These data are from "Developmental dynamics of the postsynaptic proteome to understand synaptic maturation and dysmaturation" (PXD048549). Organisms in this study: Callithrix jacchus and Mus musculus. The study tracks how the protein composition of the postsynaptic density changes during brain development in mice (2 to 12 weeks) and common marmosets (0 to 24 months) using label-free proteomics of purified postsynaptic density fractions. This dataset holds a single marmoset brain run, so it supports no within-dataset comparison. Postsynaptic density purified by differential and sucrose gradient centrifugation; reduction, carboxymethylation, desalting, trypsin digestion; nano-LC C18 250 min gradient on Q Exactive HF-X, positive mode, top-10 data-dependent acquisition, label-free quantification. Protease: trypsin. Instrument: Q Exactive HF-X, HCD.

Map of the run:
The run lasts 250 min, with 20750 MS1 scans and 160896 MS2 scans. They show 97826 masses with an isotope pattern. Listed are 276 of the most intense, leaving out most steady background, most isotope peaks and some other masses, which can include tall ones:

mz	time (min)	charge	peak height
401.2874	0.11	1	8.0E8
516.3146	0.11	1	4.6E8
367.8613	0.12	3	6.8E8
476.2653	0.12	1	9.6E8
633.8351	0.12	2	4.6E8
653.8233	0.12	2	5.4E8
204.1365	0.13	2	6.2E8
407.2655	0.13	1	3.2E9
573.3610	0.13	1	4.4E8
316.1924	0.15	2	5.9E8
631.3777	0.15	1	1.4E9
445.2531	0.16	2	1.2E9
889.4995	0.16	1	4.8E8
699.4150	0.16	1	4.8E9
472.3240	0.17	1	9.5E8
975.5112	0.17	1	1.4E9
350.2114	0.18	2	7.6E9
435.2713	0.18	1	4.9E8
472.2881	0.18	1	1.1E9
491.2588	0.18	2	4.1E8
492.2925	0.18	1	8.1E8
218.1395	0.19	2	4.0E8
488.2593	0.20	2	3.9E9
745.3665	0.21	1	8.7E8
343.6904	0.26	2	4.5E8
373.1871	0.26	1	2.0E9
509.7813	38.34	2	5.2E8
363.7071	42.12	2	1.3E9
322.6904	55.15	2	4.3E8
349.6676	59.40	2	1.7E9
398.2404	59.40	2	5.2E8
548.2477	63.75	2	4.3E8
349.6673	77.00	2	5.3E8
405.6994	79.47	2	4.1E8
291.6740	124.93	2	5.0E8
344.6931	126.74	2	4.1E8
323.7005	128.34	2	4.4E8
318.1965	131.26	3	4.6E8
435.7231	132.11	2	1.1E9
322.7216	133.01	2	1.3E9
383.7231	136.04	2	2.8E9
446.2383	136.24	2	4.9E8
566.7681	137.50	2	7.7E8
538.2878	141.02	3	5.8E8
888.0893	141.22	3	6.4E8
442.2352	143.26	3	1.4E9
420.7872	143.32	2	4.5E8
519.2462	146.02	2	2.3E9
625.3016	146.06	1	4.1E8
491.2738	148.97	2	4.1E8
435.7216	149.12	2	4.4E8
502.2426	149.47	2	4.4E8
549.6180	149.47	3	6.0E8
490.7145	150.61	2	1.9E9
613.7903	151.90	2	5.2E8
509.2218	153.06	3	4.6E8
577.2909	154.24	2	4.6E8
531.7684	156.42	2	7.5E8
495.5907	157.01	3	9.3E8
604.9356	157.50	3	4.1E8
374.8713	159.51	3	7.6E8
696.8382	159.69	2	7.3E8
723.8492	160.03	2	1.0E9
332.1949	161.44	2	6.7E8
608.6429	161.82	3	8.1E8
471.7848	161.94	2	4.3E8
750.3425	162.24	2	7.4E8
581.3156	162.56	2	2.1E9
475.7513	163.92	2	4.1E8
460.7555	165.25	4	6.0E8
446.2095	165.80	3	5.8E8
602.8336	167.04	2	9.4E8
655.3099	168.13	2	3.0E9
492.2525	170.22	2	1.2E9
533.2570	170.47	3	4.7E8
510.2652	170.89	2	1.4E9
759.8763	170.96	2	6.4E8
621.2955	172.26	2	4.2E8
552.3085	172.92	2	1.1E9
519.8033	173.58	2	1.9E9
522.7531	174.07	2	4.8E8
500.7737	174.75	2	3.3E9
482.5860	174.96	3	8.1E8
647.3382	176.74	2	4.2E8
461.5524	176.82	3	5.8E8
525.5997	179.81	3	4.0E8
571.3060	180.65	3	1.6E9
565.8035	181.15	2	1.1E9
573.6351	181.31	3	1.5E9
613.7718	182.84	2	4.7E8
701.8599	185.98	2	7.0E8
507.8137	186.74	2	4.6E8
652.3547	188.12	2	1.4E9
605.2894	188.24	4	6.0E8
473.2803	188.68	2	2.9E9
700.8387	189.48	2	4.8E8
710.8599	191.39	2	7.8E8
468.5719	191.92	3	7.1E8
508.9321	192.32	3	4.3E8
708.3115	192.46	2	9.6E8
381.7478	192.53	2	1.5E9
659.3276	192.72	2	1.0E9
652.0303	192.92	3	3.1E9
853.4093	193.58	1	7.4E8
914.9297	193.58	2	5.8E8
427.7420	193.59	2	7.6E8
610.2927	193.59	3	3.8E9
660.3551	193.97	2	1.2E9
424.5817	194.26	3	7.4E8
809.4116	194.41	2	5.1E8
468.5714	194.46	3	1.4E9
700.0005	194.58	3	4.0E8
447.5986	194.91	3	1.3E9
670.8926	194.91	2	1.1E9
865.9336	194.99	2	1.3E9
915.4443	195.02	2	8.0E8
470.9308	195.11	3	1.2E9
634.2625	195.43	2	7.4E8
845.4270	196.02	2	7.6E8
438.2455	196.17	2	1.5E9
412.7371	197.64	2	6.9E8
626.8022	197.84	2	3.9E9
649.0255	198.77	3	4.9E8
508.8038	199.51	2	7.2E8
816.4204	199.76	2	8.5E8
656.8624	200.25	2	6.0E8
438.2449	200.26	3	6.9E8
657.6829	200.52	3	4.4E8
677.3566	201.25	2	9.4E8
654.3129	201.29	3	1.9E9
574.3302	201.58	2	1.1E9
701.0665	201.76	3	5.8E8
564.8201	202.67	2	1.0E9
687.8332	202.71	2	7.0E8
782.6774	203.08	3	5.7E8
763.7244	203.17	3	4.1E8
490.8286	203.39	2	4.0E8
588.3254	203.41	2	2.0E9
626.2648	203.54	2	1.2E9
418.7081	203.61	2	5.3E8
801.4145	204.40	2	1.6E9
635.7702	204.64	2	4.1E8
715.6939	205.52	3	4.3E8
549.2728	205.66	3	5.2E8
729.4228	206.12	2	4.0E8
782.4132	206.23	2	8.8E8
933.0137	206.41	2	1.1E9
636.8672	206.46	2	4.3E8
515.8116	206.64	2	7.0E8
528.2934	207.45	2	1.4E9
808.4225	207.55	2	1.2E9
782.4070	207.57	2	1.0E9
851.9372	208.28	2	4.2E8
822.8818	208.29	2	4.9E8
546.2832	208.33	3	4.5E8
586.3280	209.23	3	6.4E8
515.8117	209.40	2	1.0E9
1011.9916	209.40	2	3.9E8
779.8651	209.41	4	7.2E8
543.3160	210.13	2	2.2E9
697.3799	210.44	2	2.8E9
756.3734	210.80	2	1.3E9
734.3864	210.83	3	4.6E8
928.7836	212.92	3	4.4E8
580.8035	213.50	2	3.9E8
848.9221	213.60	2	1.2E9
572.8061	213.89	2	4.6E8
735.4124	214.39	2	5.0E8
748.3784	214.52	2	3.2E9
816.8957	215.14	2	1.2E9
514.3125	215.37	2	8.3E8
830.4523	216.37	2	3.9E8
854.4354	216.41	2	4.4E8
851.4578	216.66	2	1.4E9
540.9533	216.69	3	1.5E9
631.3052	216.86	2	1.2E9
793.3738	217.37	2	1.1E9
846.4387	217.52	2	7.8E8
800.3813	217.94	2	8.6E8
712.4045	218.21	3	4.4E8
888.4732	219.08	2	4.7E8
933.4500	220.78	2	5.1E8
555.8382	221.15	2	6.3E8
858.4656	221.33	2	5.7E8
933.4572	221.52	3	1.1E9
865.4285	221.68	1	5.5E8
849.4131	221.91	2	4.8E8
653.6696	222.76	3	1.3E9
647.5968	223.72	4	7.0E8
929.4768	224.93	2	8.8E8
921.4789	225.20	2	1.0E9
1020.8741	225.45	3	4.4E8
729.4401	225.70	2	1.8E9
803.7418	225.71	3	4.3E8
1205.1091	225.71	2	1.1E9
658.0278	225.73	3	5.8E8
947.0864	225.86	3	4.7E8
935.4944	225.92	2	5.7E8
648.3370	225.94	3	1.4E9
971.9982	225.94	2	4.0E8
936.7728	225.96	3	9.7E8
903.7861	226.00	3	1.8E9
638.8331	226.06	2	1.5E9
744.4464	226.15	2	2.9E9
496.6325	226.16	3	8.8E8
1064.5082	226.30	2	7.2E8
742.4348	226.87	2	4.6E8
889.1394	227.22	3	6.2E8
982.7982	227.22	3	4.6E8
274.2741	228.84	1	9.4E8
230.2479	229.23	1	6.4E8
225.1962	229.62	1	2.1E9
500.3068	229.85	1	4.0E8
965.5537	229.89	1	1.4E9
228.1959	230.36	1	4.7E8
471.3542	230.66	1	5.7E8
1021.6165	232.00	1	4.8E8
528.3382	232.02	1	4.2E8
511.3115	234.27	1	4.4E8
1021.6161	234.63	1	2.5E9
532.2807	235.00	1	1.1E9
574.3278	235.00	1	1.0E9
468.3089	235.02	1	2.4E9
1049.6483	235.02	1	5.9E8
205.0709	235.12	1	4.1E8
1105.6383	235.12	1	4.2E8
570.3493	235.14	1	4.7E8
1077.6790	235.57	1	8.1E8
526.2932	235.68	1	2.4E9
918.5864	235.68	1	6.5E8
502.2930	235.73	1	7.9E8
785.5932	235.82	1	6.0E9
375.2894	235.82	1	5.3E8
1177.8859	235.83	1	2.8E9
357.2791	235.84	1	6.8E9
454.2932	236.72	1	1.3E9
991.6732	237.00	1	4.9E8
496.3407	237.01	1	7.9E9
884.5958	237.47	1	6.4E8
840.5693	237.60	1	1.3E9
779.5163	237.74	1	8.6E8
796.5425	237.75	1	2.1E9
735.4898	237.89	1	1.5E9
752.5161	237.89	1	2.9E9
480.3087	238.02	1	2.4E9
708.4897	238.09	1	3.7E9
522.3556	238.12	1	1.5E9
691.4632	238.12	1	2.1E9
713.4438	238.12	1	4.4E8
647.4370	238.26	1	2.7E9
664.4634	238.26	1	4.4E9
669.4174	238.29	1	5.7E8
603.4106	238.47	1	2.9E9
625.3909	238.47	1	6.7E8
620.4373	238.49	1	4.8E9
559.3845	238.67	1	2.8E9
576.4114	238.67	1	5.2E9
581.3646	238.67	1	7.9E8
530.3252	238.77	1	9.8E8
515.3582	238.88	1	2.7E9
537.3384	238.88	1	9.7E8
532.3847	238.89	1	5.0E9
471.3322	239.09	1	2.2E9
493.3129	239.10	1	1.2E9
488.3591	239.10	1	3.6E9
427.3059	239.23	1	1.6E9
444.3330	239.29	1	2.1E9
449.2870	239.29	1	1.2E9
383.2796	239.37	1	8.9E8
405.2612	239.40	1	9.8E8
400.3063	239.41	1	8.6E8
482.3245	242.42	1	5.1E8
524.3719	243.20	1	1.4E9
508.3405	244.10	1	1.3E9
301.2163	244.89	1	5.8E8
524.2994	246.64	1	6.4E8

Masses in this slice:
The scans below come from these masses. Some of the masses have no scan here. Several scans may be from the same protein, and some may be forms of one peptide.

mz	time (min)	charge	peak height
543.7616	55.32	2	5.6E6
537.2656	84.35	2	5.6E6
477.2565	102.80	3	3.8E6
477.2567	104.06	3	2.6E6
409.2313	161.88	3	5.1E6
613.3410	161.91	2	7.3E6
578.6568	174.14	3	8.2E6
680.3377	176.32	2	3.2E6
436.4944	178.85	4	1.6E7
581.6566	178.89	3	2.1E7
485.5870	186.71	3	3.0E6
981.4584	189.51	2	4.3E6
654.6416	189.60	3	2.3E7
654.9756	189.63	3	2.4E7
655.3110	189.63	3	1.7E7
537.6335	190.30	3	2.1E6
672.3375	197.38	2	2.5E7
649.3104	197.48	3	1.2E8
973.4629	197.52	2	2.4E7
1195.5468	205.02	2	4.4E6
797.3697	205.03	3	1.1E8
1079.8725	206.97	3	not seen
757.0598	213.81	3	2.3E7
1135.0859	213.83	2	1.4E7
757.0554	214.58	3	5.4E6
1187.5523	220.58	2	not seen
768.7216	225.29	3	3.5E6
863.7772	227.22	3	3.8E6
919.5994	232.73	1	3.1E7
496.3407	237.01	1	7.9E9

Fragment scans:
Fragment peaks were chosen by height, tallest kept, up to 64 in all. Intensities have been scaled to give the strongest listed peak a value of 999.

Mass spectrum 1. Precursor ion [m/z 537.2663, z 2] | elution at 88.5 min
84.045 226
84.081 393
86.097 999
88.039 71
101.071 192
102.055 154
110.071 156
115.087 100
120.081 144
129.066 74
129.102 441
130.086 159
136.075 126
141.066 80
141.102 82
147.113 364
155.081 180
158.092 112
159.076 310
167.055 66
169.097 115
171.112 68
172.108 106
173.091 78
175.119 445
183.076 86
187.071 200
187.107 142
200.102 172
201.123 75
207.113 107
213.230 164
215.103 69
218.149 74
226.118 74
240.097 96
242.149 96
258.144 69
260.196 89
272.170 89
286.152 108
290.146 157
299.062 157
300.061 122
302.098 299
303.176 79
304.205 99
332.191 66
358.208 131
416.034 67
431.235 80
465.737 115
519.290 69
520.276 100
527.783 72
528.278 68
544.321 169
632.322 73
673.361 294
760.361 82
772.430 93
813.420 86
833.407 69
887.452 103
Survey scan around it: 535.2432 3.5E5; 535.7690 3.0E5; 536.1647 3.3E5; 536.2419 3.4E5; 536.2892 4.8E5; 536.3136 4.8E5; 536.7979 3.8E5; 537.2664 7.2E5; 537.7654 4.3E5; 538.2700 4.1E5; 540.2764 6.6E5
Rank 1: N(+0.98)ADVELQQR - 0.98
Fragment annotation:
* 84.045 = E-H2O immonium
* 86.097 = L/I immonium
* 88.039 = a1
* 101.071 = Q immonium
* 102.055 = E immonium
* 158.092 = y1-NH3
* 159.076 = a2
* 175.119 = y1
* 187.071 = b2
* 286.152 = y2-NH3
* 302.098 = b3
* 303.176 = y2
* 431.235 = y3
* 544.321 = y4
* 673.361 = y5
* 772.430 = y6
* 887.452 = y7

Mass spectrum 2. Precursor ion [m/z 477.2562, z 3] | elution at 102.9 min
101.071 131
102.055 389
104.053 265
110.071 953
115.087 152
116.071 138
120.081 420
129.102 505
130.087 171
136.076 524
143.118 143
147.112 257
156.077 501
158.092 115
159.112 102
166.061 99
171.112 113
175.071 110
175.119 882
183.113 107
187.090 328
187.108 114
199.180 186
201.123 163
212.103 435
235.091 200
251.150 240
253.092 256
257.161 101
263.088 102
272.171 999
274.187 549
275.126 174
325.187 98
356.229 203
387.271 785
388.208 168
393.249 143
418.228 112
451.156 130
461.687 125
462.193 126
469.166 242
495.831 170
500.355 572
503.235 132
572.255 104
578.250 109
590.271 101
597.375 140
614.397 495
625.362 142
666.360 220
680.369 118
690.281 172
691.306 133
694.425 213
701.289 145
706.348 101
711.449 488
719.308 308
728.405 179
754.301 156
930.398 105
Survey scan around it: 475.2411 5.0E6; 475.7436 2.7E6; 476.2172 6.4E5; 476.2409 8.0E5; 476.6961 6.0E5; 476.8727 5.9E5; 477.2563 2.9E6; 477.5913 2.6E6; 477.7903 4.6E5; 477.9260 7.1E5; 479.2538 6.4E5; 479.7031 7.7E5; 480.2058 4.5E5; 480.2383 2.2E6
Rank 1: IHHDSEPNLLVR - 0.99
Fragment annotation:
* 102.055 = E immonium
* 110.071 = H immonium
* 158.092 = y1-NH3
* 175.119 = y1
* 212.103 = int(PN)
* 251.150 = b2
* 253.092 = int(HD)
* 257.161 = y2-NH3
* 274.187 = y2
* 275.126 = int(HH)
* 325.187 = int(PNL)
* 356.229 = y6^2+
* 387.271 = y3
* 388.208 = b3
* 469.166 = int(HDSE)
* 500.355 = y4
* 503.235 = b4
* 572.255 = b5-H2O
* 590.271 = b5
* 597.375 = y5-NH3
* 614.397 = y5
* 694.425 = y6-NH3
* 711.449 = y6
* 719.308 = b6
* 930.398 = b8

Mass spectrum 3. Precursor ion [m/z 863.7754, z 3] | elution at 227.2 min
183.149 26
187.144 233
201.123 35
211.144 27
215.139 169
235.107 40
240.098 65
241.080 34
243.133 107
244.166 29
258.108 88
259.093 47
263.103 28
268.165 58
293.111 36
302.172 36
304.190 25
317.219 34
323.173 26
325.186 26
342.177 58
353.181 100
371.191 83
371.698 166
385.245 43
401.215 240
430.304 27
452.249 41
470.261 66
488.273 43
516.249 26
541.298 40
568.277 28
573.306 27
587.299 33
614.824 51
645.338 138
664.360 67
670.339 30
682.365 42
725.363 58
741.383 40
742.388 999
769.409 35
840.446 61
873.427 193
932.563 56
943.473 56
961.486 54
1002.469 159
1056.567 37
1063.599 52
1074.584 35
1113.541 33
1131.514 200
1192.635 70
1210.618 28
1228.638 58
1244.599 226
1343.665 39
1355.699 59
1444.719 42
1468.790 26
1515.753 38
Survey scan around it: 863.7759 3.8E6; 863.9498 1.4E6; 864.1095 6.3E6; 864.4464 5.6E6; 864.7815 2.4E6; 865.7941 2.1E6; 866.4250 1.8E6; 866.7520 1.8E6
Rank 1: TLSSVASTDVLATVLEEMPPFPER - 0.99
Fragment annotation:
* 187.144 = a2
* 201.123 = int(LS)
* 215.139 = b2
* 241.080 = int(EE-H2O)
* 243.133 = int(LE)
* 259.093 = int(EE)
* 302.172 = b3
* 323.173 = y5^2+
* 371.191 = b4-H2O
* 371.698 = y6^2+
* 385.245 = int(VLAT)
* 401.215 = y3
* 470.261 = b5-H2O
* 488.273 = b5
* 541.298 = b6-H2O
* 568.277 = int(PPFPE)
* 645.338 = y5
* 725.363 = y6-NH3
* 742.388 = y6
* 873.427 = y7
* 943.473 = b10-H2O
* 961.486 = b10
* 1002.469 = y8
* 1056.567 = b11-H2O
* 1074.584 = b11
* 1131.514 = y9
* 1228.638 = b13-H2O
* 1244.599 = y10
* 1343.665 = y11
* 1444.719 = y12
* 1515.753 = y13

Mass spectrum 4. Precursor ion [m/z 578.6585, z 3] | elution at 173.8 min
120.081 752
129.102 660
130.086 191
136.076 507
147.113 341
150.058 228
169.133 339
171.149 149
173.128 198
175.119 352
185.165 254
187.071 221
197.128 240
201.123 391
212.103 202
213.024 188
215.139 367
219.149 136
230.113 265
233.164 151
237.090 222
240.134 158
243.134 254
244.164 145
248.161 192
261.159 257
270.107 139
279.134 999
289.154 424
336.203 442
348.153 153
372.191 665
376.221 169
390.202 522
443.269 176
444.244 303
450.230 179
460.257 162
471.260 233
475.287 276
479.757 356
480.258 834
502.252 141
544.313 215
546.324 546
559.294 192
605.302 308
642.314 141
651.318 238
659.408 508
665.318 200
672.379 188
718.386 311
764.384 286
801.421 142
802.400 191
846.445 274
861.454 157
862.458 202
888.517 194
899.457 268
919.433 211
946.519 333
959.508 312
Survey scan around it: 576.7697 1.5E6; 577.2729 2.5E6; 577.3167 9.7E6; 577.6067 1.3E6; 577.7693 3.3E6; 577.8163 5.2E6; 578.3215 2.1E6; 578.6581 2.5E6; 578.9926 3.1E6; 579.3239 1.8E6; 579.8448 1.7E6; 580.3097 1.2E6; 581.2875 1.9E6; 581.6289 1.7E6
Rank 1: VVHPGDLQTQLAVQTK - 0.99
Fragment annotation:
* 129.102 = y1-H2O
* 130.086 = y1-NH3
* 147.113 = y1
* 171.149 = a2
* 248.161 = y2
* 270.107 = int(PGD)
* 336.203 = b3
* 376.221 = y3
* 475.287 = y4
* 546.324 = y5
* 605.302 = b6
* 659.408 = y6
* 718.386 = b7
* 846.445 = b8
* 888.517 = y8

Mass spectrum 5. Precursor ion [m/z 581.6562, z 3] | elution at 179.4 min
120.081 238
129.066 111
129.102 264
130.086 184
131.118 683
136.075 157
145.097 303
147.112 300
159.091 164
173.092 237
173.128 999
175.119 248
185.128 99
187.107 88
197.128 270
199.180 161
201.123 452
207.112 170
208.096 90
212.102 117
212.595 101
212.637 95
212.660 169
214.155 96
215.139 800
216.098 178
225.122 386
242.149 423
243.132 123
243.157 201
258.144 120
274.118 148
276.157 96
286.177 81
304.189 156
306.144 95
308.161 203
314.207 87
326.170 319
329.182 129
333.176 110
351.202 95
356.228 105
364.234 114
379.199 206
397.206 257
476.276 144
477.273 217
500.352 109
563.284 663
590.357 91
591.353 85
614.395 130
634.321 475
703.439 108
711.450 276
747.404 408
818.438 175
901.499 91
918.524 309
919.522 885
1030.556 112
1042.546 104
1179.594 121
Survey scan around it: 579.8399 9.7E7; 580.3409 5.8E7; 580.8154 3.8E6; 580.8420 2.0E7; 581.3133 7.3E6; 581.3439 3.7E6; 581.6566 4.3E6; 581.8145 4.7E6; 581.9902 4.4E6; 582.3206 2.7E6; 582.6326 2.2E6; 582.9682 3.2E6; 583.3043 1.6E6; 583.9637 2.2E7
Against scan 2, the neutral mass is about 313.20 Da heavier. Shared peaks include that scan's y1, y4, y5, y6 and y6^2+.
Rank 1: SLIIHHDSEPNLLVR - 0.95
Fragment annotation:
* 173.128 = a2
* 175.119 = y1
* 201.123 = b2
* 314.207 = b3
* 351.202 = b6^2+
* 356.228 = y6^2+
* 500.352 = y4
* 614.395 = y5
* 711.450 = y6
* 1042.546 = y9
* 1179.594 = y10

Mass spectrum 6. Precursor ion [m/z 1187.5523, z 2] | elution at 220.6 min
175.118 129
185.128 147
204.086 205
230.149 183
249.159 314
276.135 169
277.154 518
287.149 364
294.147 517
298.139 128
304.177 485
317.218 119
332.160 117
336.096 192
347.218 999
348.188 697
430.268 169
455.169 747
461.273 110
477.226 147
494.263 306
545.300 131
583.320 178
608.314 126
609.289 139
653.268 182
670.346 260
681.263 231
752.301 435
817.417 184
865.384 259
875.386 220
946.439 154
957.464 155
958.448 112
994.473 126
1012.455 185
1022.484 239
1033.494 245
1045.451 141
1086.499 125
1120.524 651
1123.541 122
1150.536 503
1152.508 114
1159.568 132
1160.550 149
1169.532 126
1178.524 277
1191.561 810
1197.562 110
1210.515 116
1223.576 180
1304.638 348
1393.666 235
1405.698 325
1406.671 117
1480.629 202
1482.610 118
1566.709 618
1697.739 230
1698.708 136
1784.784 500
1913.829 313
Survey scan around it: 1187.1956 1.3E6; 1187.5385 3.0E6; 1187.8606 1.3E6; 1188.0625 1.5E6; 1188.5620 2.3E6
Rank 1: YLALESMC(+58.01)TLASSEFSHEAVK - 0.99
Fragment annotation:
* 249.159 = a2
* 277.154 = b2
* 317.218 = y3
* 348.188 = b3
* 461.273 = b4
* 583.320 = y5
* 670.346 = y6
* 817.417 = y7
* 1033.494 = y9
* 1120.524 = y10
* 1178.524 = parent-H2O^2+
* 1191.561 = y11
* 1304.638 = y12
* 1405.698 = y13
* 1566.709 = y14
* 1697.739 = y15
* 1784.784 = y16
* 1913.829 = y17

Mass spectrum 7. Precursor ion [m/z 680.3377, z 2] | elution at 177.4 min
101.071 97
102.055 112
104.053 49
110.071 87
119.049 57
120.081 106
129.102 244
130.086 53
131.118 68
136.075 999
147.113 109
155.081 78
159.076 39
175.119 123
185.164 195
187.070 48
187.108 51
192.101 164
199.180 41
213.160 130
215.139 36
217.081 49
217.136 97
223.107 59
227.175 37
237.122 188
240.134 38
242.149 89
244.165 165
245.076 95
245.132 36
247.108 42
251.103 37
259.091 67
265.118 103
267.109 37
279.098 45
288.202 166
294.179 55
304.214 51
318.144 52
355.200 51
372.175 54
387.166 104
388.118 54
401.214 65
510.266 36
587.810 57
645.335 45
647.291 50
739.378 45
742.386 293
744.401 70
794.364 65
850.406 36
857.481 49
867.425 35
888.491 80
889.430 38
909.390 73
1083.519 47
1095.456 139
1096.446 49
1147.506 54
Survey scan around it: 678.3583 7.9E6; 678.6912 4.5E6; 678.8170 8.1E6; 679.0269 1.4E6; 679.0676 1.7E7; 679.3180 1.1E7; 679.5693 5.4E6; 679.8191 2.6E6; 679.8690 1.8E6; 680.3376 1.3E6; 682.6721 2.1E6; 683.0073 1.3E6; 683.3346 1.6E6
Relative to scan 3, the neutral mass is about 1229.64 Da lighter. Recurring here: scan 3's y3, y5 and y6.
Rank 1: VLEEM(+15.99)PPFPER - 0.99
Fragment annotation:
* 102.055 = E immonium
* 104.053 = M immonium
* 120.081 = F immonium
* 175.119 = y1
* 185.164 = a2
* 213.160 = b2
* 401.214 = y3
* 645.335 = y5
* 742.386 = y6
* 889.430 = y7
* 1147.506 = y9

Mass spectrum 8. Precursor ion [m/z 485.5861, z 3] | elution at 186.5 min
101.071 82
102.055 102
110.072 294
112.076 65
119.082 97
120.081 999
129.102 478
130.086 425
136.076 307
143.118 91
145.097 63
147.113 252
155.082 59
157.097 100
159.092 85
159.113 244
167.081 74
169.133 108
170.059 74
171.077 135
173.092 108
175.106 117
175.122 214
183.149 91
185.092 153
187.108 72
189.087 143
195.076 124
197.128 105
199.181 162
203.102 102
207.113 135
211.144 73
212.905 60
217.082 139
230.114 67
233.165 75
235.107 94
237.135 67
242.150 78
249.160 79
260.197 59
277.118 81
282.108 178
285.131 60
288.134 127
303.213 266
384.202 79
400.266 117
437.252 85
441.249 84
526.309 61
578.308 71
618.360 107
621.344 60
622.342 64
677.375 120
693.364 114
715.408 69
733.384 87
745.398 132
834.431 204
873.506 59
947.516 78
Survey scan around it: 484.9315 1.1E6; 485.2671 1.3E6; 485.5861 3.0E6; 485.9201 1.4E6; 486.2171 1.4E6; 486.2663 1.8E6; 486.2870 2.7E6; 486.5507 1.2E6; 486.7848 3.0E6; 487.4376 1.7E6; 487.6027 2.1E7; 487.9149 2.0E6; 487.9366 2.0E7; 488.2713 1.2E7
Rank 1: TTASFLTDSLDKR - 0.99
Fragment annotation:
* 120.081 = F immonium
* 175.106 = a2
* 175.122 = y1
* 185.092 = b2-H2O
* 203.102 = b2
* 303.213 = y2
* 618.360 = y5
* 733.384 = y6
* 834.431 = y7
* 947.516 = y8

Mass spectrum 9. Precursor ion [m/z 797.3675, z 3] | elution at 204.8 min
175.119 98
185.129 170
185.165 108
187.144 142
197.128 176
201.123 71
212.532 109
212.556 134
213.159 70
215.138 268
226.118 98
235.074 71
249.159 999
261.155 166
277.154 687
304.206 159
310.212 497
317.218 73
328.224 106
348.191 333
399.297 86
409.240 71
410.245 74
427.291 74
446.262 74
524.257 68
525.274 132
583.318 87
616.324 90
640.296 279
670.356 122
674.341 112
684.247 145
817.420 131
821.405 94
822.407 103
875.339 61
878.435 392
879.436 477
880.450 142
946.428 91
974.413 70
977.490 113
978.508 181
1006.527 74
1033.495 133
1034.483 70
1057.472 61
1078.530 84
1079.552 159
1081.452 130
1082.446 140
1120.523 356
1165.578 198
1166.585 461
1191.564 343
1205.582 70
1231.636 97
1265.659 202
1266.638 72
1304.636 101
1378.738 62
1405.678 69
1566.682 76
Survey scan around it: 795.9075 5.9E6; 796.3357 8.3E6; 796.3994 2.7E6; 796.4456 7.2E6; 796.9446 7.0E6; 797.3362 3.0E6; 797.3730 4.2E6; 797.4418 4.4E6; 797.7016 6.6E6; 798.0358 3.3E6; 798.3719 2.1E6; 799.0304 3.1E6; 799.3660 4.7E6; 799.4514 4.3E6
Relative to scan 6, the neutral mass is about 15.99 Da heavier. Shared peaks include scan 6's y5, y6, y7, y9, y10, y11, y12 and y13.
Rank 1: YLALESM(+15.99)C(+58.01)TLASSEFSHEAVK - 0.99
Fragment annotation:
* 249.159 = a2
* 277.154 = b2
* 317.218 = y3
* 348.191 = b3
* 446.262 = y4
* 583.318 = y5
* 670.356 = y6
* 817.420 = y7
* 1033.495 = y9
* 1057.472 = y19^2+
* 1120.523 = y10
* 1191.564 = y11
* 1304.636 = y12
* 1405.678 = y13
Further peaks fit a co-eluting peptide: LTIVSTVGFGDQINK, charge 2, m/z 796.45; its peaks: b2 215.138, y2 261.155, b3 328.224, b4 427.291, y6 674.341, y8 878.435, y11 1165.578

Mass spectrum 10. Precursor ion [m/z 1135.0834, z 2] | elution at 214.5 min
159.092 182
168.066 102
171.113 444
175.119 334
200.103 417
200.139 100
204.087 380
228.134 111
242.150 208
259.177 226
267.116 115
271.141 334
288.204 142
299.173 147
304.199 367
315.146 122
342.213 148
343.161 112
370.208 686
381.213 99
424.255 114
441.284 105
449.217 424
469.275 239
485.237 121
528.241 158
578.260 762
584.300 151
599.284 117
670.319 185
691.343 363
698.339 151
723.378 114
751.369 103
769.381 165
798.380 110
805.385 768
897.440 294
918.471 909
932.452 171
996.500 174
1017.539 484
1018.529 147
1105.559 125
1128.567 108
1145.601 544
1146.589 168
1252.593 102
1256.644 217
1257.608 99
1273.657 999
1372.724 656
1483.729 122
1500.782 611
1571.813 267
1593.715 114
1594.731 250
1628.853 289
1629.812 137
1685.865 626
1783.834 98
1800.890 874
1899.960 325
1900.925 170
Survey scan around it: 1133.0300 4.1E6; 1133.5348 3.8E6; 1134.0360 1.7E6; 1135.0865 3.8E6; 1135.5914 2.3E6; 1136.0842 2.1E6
Rank 1: VAAQVDGGAQVQQVLNIEC(+58.01)LR - 0.99
Fragment annotation:
* 171.113 = b2
* 175.119 = y1
* 200.103 = int(AQ)
* 200.139 = int(QV-CO)
* 228.134 = int(QV)
* 242.150 = b3
* 271.141 = int(AAQ)
* 288.204 = y2
* 299.173 = int(AQV)
* 342.213 = a4
* 343.161 = int(QVD)
* 370.208 = b4
* 441.284 = a5
* 449.217 = y3
* 469.275 = b5
* 578.260 = y4
* 584.300 = b6
* 691.343 = y5
* 751.369 = b9-H2O
* 769.381 = b9
* 805.385 = y6
* 897.440 = b10
* 918.471 = y7
* 1017.539 = y8
* 1128.567 = y9-NH3
* 1145.601 = y9
* 1273.657 = y10
* 1372.724 = y11
* 1500.782 = y12
* 1571.813 = y13
* 1628.853 = y14
* 1685.865 = y15
* 1800.890 = y16
* 1899.960 = y17

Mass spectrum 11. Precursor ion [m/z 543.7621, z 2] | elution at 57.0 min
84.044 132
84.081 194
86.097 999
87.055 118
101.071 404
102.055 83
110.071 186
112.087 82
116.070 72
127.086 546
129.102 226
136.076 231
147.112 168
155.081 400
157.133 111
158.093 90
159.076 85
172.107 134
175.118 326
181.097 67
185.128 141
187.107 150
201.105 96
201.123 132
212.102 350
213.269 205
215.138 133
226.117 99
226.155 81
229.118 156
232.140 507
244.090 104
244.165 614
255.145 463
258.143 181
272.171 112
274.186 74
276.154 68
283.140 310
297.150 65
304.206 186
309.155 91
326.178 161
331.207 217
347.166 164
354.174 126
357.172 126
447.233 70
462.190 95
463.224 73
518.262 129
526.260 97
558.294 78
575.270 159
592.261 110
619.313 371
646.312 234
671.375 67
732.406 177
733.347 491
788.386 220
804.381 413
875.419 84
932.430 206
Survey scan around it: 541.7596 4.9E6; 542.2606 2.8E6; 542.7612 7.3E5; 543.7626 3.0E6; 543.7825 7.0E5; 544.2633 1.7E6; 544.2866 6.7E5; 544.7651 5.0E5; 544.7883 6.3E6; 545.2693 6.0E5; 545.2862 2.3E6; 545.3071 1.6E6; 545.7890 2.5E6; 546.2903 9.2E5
Rank 1: GPGAASALDDGR - 0.99
Fragment annotation:
* 86.097 = L/I immonium
* 112.087 = R-NH3 immonium
* 127.086 = a2
* 155.081 = b2
* 157.133 = int(AL-CO)
* 158.093 = y1-NH3
* 159.076 = int(AS)
* 175.118 = y1
* 185.128 = int(AL)
* 201.123 = int(LD-CO)
* 212.102 = b3
* 226.117 = int(PGA)
* 229.118 = int(LD)
* 232.140 = y2
* 255.145 = a4
* 283.140 = b4
* 326.178 = a5
* 347.166 = y3
* 354.174 = b5
* 462.190 = y4
* 646.312 = y6
* 733.347 = y7
* 804.381 = y8
* 875.419 = y9

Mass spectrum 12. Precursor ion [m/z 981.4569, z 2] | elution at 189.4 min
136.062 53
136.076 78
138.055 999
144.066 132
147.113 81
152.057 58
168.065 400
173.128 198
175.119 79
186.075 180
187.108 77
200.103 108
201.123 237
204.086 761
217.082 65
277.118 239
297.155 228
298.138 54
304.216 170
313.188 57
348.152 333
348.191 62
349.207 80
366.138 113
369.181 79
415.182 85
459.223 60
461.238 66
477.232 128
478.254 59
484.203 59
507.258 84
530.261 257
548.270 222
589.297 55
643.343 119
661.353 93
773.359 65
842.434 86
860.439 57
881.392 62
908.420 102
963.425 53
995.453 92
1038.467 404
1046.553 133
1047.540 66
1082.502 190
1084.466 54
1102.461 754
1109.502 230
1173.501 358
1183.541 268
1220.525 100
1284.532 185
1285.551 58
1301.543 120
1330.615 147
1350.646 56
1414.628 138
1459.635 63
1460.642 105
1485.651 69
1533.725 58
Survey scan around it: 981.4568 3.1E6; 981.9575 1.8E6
Rank 1: TVFEALQAPAC(+58.01)HENM(+15.99)VK - 0.99
Fragment annotation:
* 147.113 = y1
* 173.128 = a2
* 201.123 = b2
* 297.155 = int(QAP)
* 313.188 = int(ALQ)
* 348.152 = int(FEA)
* 348.191 = b3
* 459.223 = b4-H2O
* 461.238 = int(FEAL)
* 477.232 = b4
* 507.258 = y4
* 530.261 = b5-H2O
* 548.270 = b5
* 643.343 = b6-H2O
* 661.353 = b6
* 773.359 = y6
* 842.434 = b8-H2O
* 860.439 = b8
* 881.392 = y15^2+
* 1038.467 = y9-CH4SO
* 1102.461 = y9
* 1109.502 = y10-CH4SO
* 1173.501 = y10
* 1284.532 = y11-NH3
* 1350.646 = y12-CH4SO
* 1414.628 = y12

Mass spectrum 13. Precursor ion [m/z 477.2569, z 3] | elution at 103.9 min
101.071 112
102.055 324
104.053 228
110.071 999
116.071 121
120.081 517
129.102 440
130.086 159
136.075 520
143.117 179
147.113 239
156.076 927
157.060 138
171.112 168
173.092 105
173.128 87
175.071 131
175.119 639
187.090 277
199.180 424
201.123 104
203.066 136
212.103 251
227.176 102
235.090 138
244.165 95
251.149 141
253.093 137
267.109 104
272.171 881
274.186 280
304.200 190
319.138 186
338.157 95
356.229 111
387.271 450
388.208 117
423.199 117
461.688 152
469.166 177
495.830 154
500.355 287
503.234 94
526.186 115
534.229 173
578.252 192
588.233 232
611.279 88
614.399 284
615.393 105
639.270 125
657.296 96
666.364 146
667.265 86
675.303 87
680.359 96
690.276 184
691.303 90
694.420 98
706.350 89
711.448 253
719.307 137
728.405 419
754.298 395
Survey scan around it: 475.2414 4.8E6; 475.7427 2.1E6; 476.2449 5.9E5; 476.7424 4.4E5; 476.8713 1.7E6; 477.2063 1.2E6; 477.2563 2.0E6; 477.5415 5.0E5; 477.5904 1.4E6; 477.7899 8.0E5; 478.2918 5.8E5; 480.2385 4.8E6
The same precursor as scan 2. The peaks in common include scan 2's b6, y1, y2, y3, y4, y5, y6 and y6^2+.
Rank 1: IHHDSEPNLLVR - 0.99
Fragment annotation:
* 102.055 = E immonium
* 110.071 = H immonium
* 175.119 = y1
* 251.149 = b2
* 274.186 = y2
* 356.229 = y6^2+
* 387.271 = y3
* 388.208 = b3
* 469.166 = int(HDSE)
* 500.355 = y4
* 503.234 = b4
* 614.399 = y5
* 694.420 = y6-NH3
* 711.448 = y6
* 719.307 = b6

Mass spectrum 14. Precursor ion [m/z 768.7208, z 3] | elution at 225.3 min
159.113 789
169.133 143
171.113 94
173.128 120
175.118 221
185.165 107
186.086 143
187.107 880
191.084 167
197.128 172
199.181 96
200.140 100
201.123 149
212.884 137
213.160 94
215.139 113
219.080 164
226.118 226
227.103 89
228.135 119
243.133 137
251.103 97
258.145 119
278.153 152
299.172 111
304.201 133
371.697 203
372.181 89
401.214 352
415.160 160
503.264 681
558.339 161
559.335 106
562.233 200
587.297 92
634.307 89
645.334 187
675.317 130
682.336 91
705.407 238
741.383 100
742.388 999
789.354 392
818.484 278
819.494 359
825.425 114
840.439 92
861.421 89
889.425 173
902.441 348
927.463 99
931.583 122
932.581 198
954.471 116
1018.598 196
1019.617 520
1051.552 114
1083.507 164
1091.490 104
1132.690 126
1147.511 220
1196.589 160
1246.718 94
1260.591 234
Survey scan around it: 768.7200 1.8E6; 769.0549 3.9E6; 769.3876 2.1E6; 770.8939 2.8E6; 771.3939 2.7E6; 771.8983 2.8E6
Relative to scan 7, this peptide measures about 944.48 Da heavier. Shared peaks include that scan's y1, y3, y5, y6, y7 and y9.
Rank 1: SVASTDVLATVLEEM(+15.99)PPFPER - 0.90
Fragment annotation:
* 159.113 = a2
* 175.118 = y1
* 187.107 = b2
* 258.145 = b3
* 371.697 = y6^2+
* 401.214 = y3
* 645.334 = y5
* 742.388 = y6
* 825.425 = y7-CH4SO
* 889.425 = y7
* 954.471 = y8-CH4SO
* 1083.507 = y9-CH4SO
* 1147.511 = y9
* 1196.589 = y10-CH4SO
* 1260.591 = y10

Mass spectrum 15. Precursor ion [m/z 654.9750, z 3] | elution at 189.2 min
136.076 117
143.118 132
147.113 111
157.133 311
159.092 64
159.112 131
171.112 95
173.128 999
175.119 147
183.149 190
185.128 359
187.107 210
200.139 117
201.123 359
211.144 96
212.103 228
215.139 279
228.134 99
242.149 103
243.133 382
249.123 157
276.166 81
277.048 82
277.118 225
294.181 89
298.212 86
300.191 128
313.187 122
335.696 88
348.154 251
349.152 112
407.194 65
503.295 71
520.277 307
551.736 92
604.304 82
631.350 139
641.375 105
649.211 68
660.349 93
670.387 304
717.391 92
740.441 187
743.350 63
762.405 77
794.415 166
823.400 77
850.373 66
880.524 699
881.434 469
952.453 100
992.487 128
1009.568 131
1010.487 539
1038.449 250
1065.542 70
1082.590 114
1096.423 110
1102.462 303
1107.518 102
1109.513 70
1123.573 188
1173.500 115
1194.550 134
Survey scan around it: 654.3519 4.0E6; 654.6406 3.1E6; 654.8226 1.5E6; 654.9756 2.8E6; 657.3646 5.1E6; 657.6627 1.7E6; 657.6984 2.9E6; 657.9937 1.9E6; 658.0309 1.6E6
Rank 1: TVFEALQAPAC(+58.01)HENM(+15.99)VK as its M+1 isotope - 0.50
Fragment annotation:
* 147.113 = y1
* 173.128 = a2
* 201.123 = b2
* 551.736 = y9^2+
* 743.350 = y13^2+
* 1102.462 = y9
* 1173.500 = y10

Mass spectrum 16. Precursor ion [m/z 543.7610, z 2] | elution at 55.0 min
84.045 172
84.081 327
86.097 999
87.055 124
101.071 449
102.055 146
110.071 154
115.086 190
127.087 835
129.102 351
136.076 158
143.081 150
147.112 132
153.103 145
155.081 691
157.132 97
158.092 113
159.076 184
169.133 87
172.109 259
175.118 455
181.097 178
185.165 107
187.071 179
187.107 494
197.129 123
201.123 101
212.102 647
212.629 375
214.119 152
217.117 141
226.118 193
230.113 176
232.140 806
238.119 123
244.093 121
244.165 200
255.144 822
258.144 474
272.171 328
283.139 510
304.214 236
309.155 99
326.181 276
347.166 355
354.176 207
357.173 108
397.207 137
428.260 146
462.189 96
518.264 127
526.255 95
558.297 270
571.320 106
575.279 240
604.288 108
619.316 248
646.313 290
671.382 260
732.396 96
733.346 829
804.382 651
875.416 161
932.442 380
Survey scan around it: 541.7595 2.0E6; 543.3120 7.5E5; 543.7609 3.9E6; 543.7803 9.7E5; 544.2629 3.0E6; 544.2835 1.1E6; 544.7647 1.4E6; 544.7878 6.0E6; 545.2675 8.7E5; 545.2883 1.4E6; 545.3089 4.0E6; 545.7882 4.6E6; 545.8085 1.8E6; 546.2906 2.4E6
The same precursor as scan 11, but 2 min earlier. Shared peaks include that scan's y1, y2, y3, y4, y6, y7, y8 and y9.
Rank 1: GPGAASALDDGR - 0.99
Fragment annotation:
* 86.097 = L/I immonium
* 115.086 = int(AA-CO)
* 127.087 = a2
* 143.081 = int(AA)
* 155.081 = b2
* 158.092 = y1-NH3
* 159.076 = int(AS)
* 175.118 = y1
* 212.102 = b3
* 226.118 = int(PGA)
* 230.113 = int(AAS)
* 232.140 = y2
* 255.144 = a4
* 283.139 = b4
* 326.181 = a5
* 347.166 = y3
* 354.176 = b5
* 462.189 = y4
* 575.279 = y5
* 646.313 = y6
* 733.346 = y7
* 804.382 = y8
* 875.416 = y9
* 932.442 = y10

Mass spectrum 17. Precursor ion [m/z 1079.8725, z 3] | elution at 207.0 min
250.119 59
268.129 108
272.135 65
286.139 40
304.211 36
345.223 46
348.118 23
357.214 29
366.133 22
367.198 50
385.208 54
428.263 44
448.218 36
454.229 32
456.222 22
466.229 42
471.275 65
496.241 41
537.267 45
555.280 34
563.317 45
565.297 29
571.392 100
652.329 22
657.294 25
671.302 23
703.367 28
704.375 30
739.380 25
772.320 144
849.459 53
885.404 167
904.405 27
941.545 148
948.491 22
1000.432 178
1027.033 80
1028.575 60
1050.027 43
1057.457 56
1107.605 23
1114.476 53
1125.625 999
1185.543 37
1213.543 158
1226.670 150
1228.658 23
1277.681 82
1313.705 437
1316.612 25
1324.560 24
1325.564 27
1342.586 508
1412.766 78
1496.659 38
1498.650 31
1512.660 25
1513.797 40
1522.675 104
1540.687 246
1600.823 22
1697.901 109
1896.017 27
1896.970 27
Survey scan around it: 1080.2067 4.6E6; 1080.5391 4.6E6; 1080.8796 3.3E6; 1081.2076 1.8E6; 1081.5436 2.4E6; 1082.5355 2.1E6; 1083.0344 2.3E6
Rank 1: RDPSSNDIN(+0.98)GGVEPTPSTVSTPSPSADLLGLR - 0.99
Fragment annotation:
* 272.135 = b2
* 286.139 = int(IN(+0.98)G)
* 345.223 = y3
* 385.208 = int(PSTV)
* 456.222 = b4
* 471.275 = y9^2+
* 563.317 = y11^2+
* 571.392 = y5
* 657.294 = b6
* 772.320 = b7
* 849.459 = y17^2+
* 885.404 = b8
* 904.405 = b18-H2O^2+
* 941.545 = y9
* 1000.432 = b9
* 1028.575 = y10
* 1057.457 = b10
* 1107.605 = y11-H2O
* 1114.476 = b11
* 1125.625 = y11
* 1185.543 = a12
* 1213.543 = b12
* 1226.670 = y12
* 1313.705 = y13
* 1324.560 = b13-H2O
* 1325.564 = b13-NH3
* 1342.586 = b13
* 1412.766 = y14
* 1522.675 = b15-H2O
* 1540.687 = b15
* 1697.901 = y17
* 1896.017 = y19

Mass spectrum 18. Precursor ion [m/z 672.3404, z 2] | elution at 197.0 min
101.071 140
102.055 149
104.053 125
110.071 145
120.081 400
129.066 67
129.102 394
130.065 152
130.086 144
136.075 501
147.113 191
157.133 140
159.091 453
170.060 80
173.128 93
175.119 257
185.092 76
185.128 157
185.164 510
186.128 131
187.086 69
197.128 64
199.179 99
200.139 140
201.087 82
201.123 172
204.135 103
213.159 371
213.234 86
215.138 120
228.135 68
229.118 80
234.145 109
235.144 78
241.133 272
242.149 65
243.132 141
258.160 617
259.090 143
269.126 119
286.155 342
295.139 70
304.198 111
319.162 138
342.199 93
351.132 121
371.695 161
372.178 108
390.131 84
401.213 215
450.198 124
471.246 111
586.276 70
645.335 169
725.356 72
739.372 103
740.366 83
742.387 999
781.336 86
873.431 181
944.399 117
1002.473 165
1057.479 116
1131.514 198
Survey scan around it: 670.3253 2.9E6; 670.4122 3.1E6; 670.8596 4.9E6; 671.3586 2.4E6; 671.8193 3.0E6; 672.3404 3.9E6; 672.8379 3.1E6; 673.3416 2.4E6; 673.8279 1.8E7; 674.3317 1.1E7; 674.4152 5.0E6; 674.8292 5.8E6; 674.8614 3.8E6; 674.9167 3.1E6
Compared with scan 7, this peptide measures about 15.99 Da lighter. The peaks in common include that scan's b2, y1, y3, y5 and y6. Shifted by that mass: that scan's y7 to 873.431, y9 to 1131.514.
Rank 1: VLEEMPPFPER - 0.99
Fragment annotation:
* 102.055 = E immonium
* 104.053 = M immonium
* 120.081 = F immonium
* 175.119 = y1
* 185.164 = a2
* 213.159 = b2
* 286.155 = y2-H2O
* 342.199 = b3
* 371.695 = y6^2+
* 372.178 = int(LEE)
* 390.131 = int(EEM)
* 401.213 = y3
* 471.246 = b4
* 645.335 = y5
* 725.356 = y6-NH3
* 742.387 = y6
* 873.431 = y7
* 1002.473 = y8
* 1131.514 = y9

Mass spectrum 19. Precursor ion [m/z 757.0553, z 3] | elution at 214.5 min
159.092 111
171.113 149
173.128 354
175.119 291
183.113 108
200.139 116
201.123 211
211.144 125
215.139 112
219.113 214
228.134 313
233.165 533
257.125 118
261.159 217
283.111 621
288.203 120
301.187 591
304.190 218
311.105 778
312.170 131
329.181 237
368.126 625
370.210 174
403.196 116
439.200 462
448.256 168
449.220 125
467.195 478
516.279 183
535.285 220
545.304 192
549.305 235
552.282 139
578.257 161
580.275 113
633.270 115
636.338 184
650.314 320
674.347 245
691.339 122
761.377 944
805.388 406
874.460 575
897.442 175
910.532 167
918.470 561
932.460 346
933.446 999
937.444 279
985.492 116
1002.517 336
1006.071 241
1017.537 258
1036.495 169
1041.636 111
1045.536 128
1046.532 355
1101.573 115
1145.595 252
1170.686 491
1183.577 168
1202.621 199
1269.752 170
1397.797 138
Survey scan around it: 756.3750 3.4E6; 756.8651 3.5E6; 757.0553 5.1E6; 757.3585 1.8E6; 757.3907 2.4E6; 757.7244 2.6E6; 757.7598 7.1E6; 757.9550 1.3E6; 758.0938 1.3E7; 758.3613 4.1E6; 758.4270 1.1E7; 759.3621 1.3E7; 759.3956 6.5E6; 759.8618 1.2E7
The same neutral mass as scan 10, in a different charge state and at about the same time. The peaks in common include that scan's y2, y3, y4, y5, y6, y7, y8 and y9.
Rank 1: VAAQVDGGAQVQQVLNIEC(+58.01)LR - 0.99
Fragment annotation:
* 171.113 = b2
* 175.119 = y1
* 288.203 = y2
* 370.210 = b4
* 403.196 = y6^2+
* 449.220 = y3
* 578.257 = y4
* 691.339 = y5
* 805.388 = y6
* 897.442 = b10
* 918.470 = y7
* 1017.537 = y8
* 1145.595 = y9
Further peaks fit a co-eluting peptide: LFTTVRPLIEVQLSEEQIR, charge 3, m/z 757.76; its peaks: b2 261.159, y4 545.304, y5 674.347, y6 761.377, y7 874.460, y8 1002.517, b10 1170.686, b11 1269.752

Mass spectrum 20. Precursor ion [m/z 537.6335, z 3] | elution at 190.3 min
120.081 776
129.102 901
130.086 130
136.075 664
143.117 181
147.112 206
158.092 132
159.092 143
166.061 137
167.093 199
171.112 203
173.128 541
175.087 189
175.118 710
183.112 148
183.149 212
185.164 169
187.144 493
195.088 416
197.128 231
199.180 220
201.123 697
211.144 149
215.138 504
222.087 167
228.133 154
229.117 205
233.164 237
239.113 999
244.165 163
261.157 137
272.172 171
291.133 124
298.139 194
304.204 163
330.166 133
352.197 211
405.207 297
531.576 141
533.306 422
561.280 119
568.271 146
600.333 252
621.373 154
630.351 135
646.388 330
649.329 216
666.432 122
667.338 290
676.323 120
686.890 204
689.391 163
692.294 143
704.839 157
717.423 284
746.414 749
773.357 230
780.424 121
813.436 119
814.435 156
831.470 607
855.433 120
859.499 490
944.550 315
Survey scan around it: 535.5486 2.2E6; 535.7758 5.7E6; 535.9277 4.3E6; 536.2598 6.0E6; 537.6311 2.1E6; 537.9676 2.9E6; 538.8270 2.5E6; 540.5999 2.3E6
Rank 1: THIDTVINALKTER - 0.99
Fragment annotation:
* 158.092 = y1-NH3
* 175.118 = y1
* 239.113 = b2
* 330.166 = int(IDT)
* 352.197 = b3
* 405.207 = y3
* 533.306 = y4
* 568.271 = b5
* 630.351 = y11^2+
* 646.388 = y5
* 649.329 = b6-H2O
* 667.338 = b6
* 686.890 = y12^2+
* 717.423 = y6
* 746.414 = y13-H2O^2+
* 780.424 = b7
* 814.435 = y7-NH3
* 831.470 = y7
* 944.550 = y8

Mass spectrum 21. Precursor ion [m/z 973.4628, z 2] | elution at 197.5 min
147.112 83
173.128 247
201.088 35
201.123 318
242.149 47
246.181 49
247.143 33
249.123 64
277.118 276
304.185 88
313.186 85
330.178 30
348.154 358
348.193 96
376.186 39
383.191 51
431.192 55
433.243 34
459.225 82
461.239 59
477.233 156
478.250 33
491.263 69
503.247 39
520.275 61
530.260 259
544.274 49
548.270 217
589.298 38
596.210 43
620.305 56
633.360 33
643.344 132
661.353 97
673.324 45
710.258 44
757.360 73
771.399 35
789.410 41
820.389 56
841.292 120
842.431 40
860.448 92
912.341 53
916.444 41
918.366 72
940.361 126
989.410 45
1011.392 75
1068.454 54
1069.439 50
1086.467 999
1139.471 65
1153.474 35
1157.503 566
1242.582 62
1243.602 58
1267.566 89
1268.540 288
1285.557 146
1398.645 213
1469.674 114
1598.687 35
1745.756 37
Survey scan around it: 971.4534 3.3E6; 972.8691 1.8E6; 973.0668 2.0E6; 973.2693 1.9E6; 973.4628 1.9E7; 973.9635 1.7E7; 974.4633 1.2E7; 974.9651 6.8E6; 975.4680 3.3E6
Compared with scan 12, this peptide measures about 15.99 Da lighter. Shared peaks include scan 12's b2, b3, b4, b5, b6, b8 and y1. Moved by the same mass: scan 12's y4 to 491.263, y6 to 757.360, y9 to 1086.467, y10 to 1157.503, y12 to 1398.645.
Rank 1: TVFEALQAPAC(+58.01)HENMVK - 0.99
Fragment annotation:
* 147.112 = y1
* 173.128 = a2
* 201.088 = int(EA)
* 201.123 = b2
* 242.149 = int(LQ)
* 246.181 = y2
* 247.143 = int(VF)
* 249.123 = int(FE-CO)
* 277.118 = int(FE)
* 313.186 = int(ALQ)
* 330.178 = b3-H2O
* 348.154 = int(FEA)
* 348.193 = b3
* 376.186 = int(VFE)
* 459.225 = b4-H2O
* 461.239 = int(FEAL)
* 477.233 = b4
* 491.263 = y4
* 520.275 = a5
* 530.260 = b5-H2O
* 548.270 = b5
* 596.210 = int(PAC(+58.01)HE)
* 620.305 = y5
* 633.360 = a6
* 643.344 = b6-H2O
* 661.353 = b6
* 710.258 = int(PAC(+58.01)HEN)
* 757.360 = y6
* 771.399 = b7-H2O
* 789.410 = b7
* 842.431 = b8-H2O
* 860.448 = b8
* 989.410 = y8
* 1068.454 = y9-H2O
* 1069.439 = y9-NH3
* 1086.467 = y9
* 1157.503 = y10
* 1268.540 = y11-NH3
* 1285.557 = y11
* 1398.645 = y12
* 1469.674 = y13

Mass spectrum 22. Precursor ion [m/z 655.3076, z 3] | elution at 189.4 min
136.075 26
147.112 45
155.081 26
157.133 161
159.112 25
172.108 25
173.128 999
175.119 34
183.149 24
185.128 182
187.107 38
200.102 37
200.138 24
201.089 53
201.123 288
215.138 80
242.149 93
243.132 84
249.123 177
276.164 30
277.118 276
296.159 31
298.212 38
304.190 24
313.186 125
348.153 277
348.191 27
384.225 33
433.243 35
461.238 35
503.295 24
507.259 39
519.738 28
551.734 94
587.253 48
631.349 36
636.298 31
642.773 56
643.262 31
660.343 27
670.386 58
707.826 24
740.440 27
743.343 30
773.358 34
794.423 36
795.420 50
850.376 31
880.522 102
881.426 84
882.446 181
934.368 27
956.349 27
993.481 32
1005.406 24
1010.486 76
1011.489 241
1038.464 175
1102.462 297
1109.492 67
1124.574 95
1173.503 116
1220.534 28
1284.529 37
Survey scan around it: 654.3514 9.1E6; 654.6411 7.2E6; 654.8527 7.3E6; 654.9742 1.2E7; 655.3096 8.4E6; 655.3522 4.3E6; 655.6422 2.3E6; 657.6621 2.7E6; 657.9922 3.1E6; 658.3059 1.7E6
Rank 1: TVFEALQAPAC(+58.01)HENM(+15.99)VK as its M+2 isotope - 0.99
Fragment annotation:
* 147.112 = y1
* 173.128 = a2
* 201.123 = b2
* 313.186 = int(ALQ)
* 348.153 = int(FEA)
* 348.191 = b3
* 384.225 = int(ALQA)
* 461.238 = int(FEAL)
* 507.259 = y4
* 519.738 = y9-CH4SO^2+
* 551.734 = y9^2+
* 587.253 = y10^2+
* 636.298 = y5
* 642.773 = y11-NH3^2+
* 707.826 = y12^2+
* 743.343 = y13^2+
* 773.358 = y6
* 934.368 = y7
* 1005.406 = y8
* 1038.464 = y9-CH4SO
* 1102.462 = y9
* 1173.503 = y10
* 1284.529 = y11-NH3

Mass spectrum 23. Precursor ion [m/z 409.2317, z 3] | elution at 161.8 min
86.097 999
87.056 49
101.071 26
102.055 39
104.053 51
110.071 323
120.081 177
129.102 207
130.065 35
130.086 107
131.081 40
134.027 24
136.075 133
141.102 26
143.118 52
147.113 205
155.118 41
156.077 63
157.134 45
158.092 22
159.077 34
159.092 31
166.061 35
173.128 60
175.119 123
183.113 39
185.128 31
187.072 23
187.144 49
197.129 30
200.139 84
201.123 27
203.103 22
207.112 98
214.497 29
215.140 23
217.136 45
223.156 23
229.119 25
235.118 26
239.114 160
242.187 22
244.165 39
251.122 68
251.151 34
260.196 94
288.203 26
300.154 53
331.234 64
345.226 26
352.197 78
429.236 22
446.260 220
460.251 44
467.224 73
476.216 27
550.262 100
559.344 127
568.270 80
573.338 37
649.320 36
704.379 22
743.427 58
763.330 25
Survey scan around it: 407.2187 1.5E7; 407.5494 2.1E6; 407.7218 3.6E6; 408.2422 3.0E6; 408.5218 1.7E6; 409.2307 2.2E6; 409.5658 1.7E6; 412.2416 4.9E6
Against scan 20, the neutral mass is about 385.21 Da lighter. The peaks in common include that scan's b2, b3 and b5. Shifted by that mass: scan 20's y7 to 446.260 (y4 here), y8 to 559.344 (y5 here).
Rank 1: THIDTVIN(+0.98)ALK - 0.99
Fragment annotation:
* 86.097 = L/I immonium
* 110.071 = H immonium
* 129.102 = y1-H2O
* 130.086 = y1-NH3
* 147.113 = y1
* 157.134 = int(AL-CO)
* 159.077 = int(N(+0.98)A-CO)
* 173.128 = int(TV-CO)
* 183.113 = int(TV-H2O)
* 185.128 = int(AL)
* 187.072 = int(N(+0.98)A)
* 201.123 = int(TV)
* 223.156 = int(HI-CO)
* 229.119 = int(ID)
* 239.114 = b2
* 242.187 = y2-H2O
* 251.151 = int(HI)
* 260.196 = y2
* 300.154 = int(IN(+0.98)A)
* 331.234 = y3
* 352.197 = b3
* 429.236 = y4-NH3
* 446.260 = y4
* 467.224 = b4
* 550.262 = b5-H2O
* 559.344 = y5
* 568.270 = b5

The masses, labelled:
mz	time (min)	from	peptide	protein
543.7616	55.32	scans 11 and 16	GPGAASALDDGR	AP2A1
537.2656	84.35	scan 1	N(+0.98)ADVELQQR	AP2A1 (or a close relative)
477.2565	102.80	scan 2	IHHDSEPNLLVR	AP2A1
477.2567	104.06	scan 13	IHHDSEPNLLVR	AP2A1
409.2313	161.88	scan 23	THIDTVIN(+0.98)ALK	AP2A1
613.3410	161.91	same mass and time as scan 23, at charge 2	THIDTVIN(+0.98)ALK	AP2A1
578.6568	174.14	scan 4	VVHPGDLQTQLAVQTK	AP2A1
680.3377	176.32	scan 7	VLEEM(+15.99)PPFPER	AP2A1 (or a close relative)
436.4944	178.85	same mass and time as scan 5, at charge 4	SLIIHHDSEPNLLVR	AP2A1
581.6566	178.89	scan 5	SLIIHHDSEPNLLVR	AP2A1
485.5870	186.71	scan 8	TTASFLTDSLDKR	AKAP10
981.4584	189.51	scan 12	TVFEALQAPAC(+58.01)HENM(+15.99)VK	AP2A1
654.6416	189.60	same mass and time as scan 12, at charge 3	TVFEALQAPAC(+58.01)HENM(+15.99)VK	AP2A1
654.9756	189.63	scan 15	TVFEALQAPAC(+58.01)HENM(+15.99)VK as its M+1 isotope (only a guess)	AP2A1, if the peptide is right
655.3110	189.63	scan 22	TVFEALQAPAC(+58.01)HENM(+15.99)VK as its M+2 isotope	AP2A1
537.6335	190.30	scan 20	THIDTVINALKTER	AP2A1
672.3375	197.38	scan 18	VLEEMPPFPER	AP2A1 (or a close relative)
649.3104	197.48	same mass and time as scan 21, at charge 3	TVFEALQAPAC(+58.01)HENMVK	AP2A1
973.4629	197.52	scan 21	TVFEALQAPAC(+58.01)HENMVK	AP2A1
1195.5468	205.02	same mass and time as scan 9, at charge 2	YLALESM(+15.99)C(+58.01)TLASSEFSHEAVK	AP2A1 (or a close relative)
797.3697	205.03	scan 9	YLALESM(+15.99)C(+58.01)TLASSEFSHEAVK	AP2A1 (or a close relative)
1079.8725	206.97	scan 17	RDPSSNDIN(+0.98)GGVEPTPSTVSTPSPSADLLGLR	AP2A1
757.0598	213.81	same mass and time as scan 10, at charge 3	VAAQVDGGAQVQQVLNIEC(+58.01)LR	AP2A1
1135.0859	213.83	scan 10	VAAQVDGGAQVQQVLNIEC(+58.01)LR	AP2A1
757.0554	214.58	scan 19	VAAQVDGGAQVQQVLNIEC(+58.01)LR	AP2A1
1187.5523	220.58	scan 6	YLALESMC(+58.01)TLASSEFSHEAVK	AP2A1 (or a close relative)
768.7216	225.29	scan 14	SVASTDVLATVLEEM(+15.99)PPFPER	AP2A1
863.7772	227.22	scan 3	TLSSVASTDVLATVLEEMPPFPER	AP2A1
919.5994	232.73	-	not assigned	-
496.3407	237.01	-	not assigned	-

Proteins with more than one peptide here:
- Scans 1, 2, 3, 4, 5, 6, 7, 9, 10, 11, 12, 13, 14, 16, 17, 18, 19, 20, 21, 22 and 23: 14 peptides of AP-2 complex subunit alpha (AP2A1, U3CAN6). These scans cover residues 314-328, 346-380, 481-497, 570-578, 584-607, 620-663, 794-809 and 811-831 of its 976 residues. 3 of the peptides could also come from a close relative. Scan 15 may belong here too.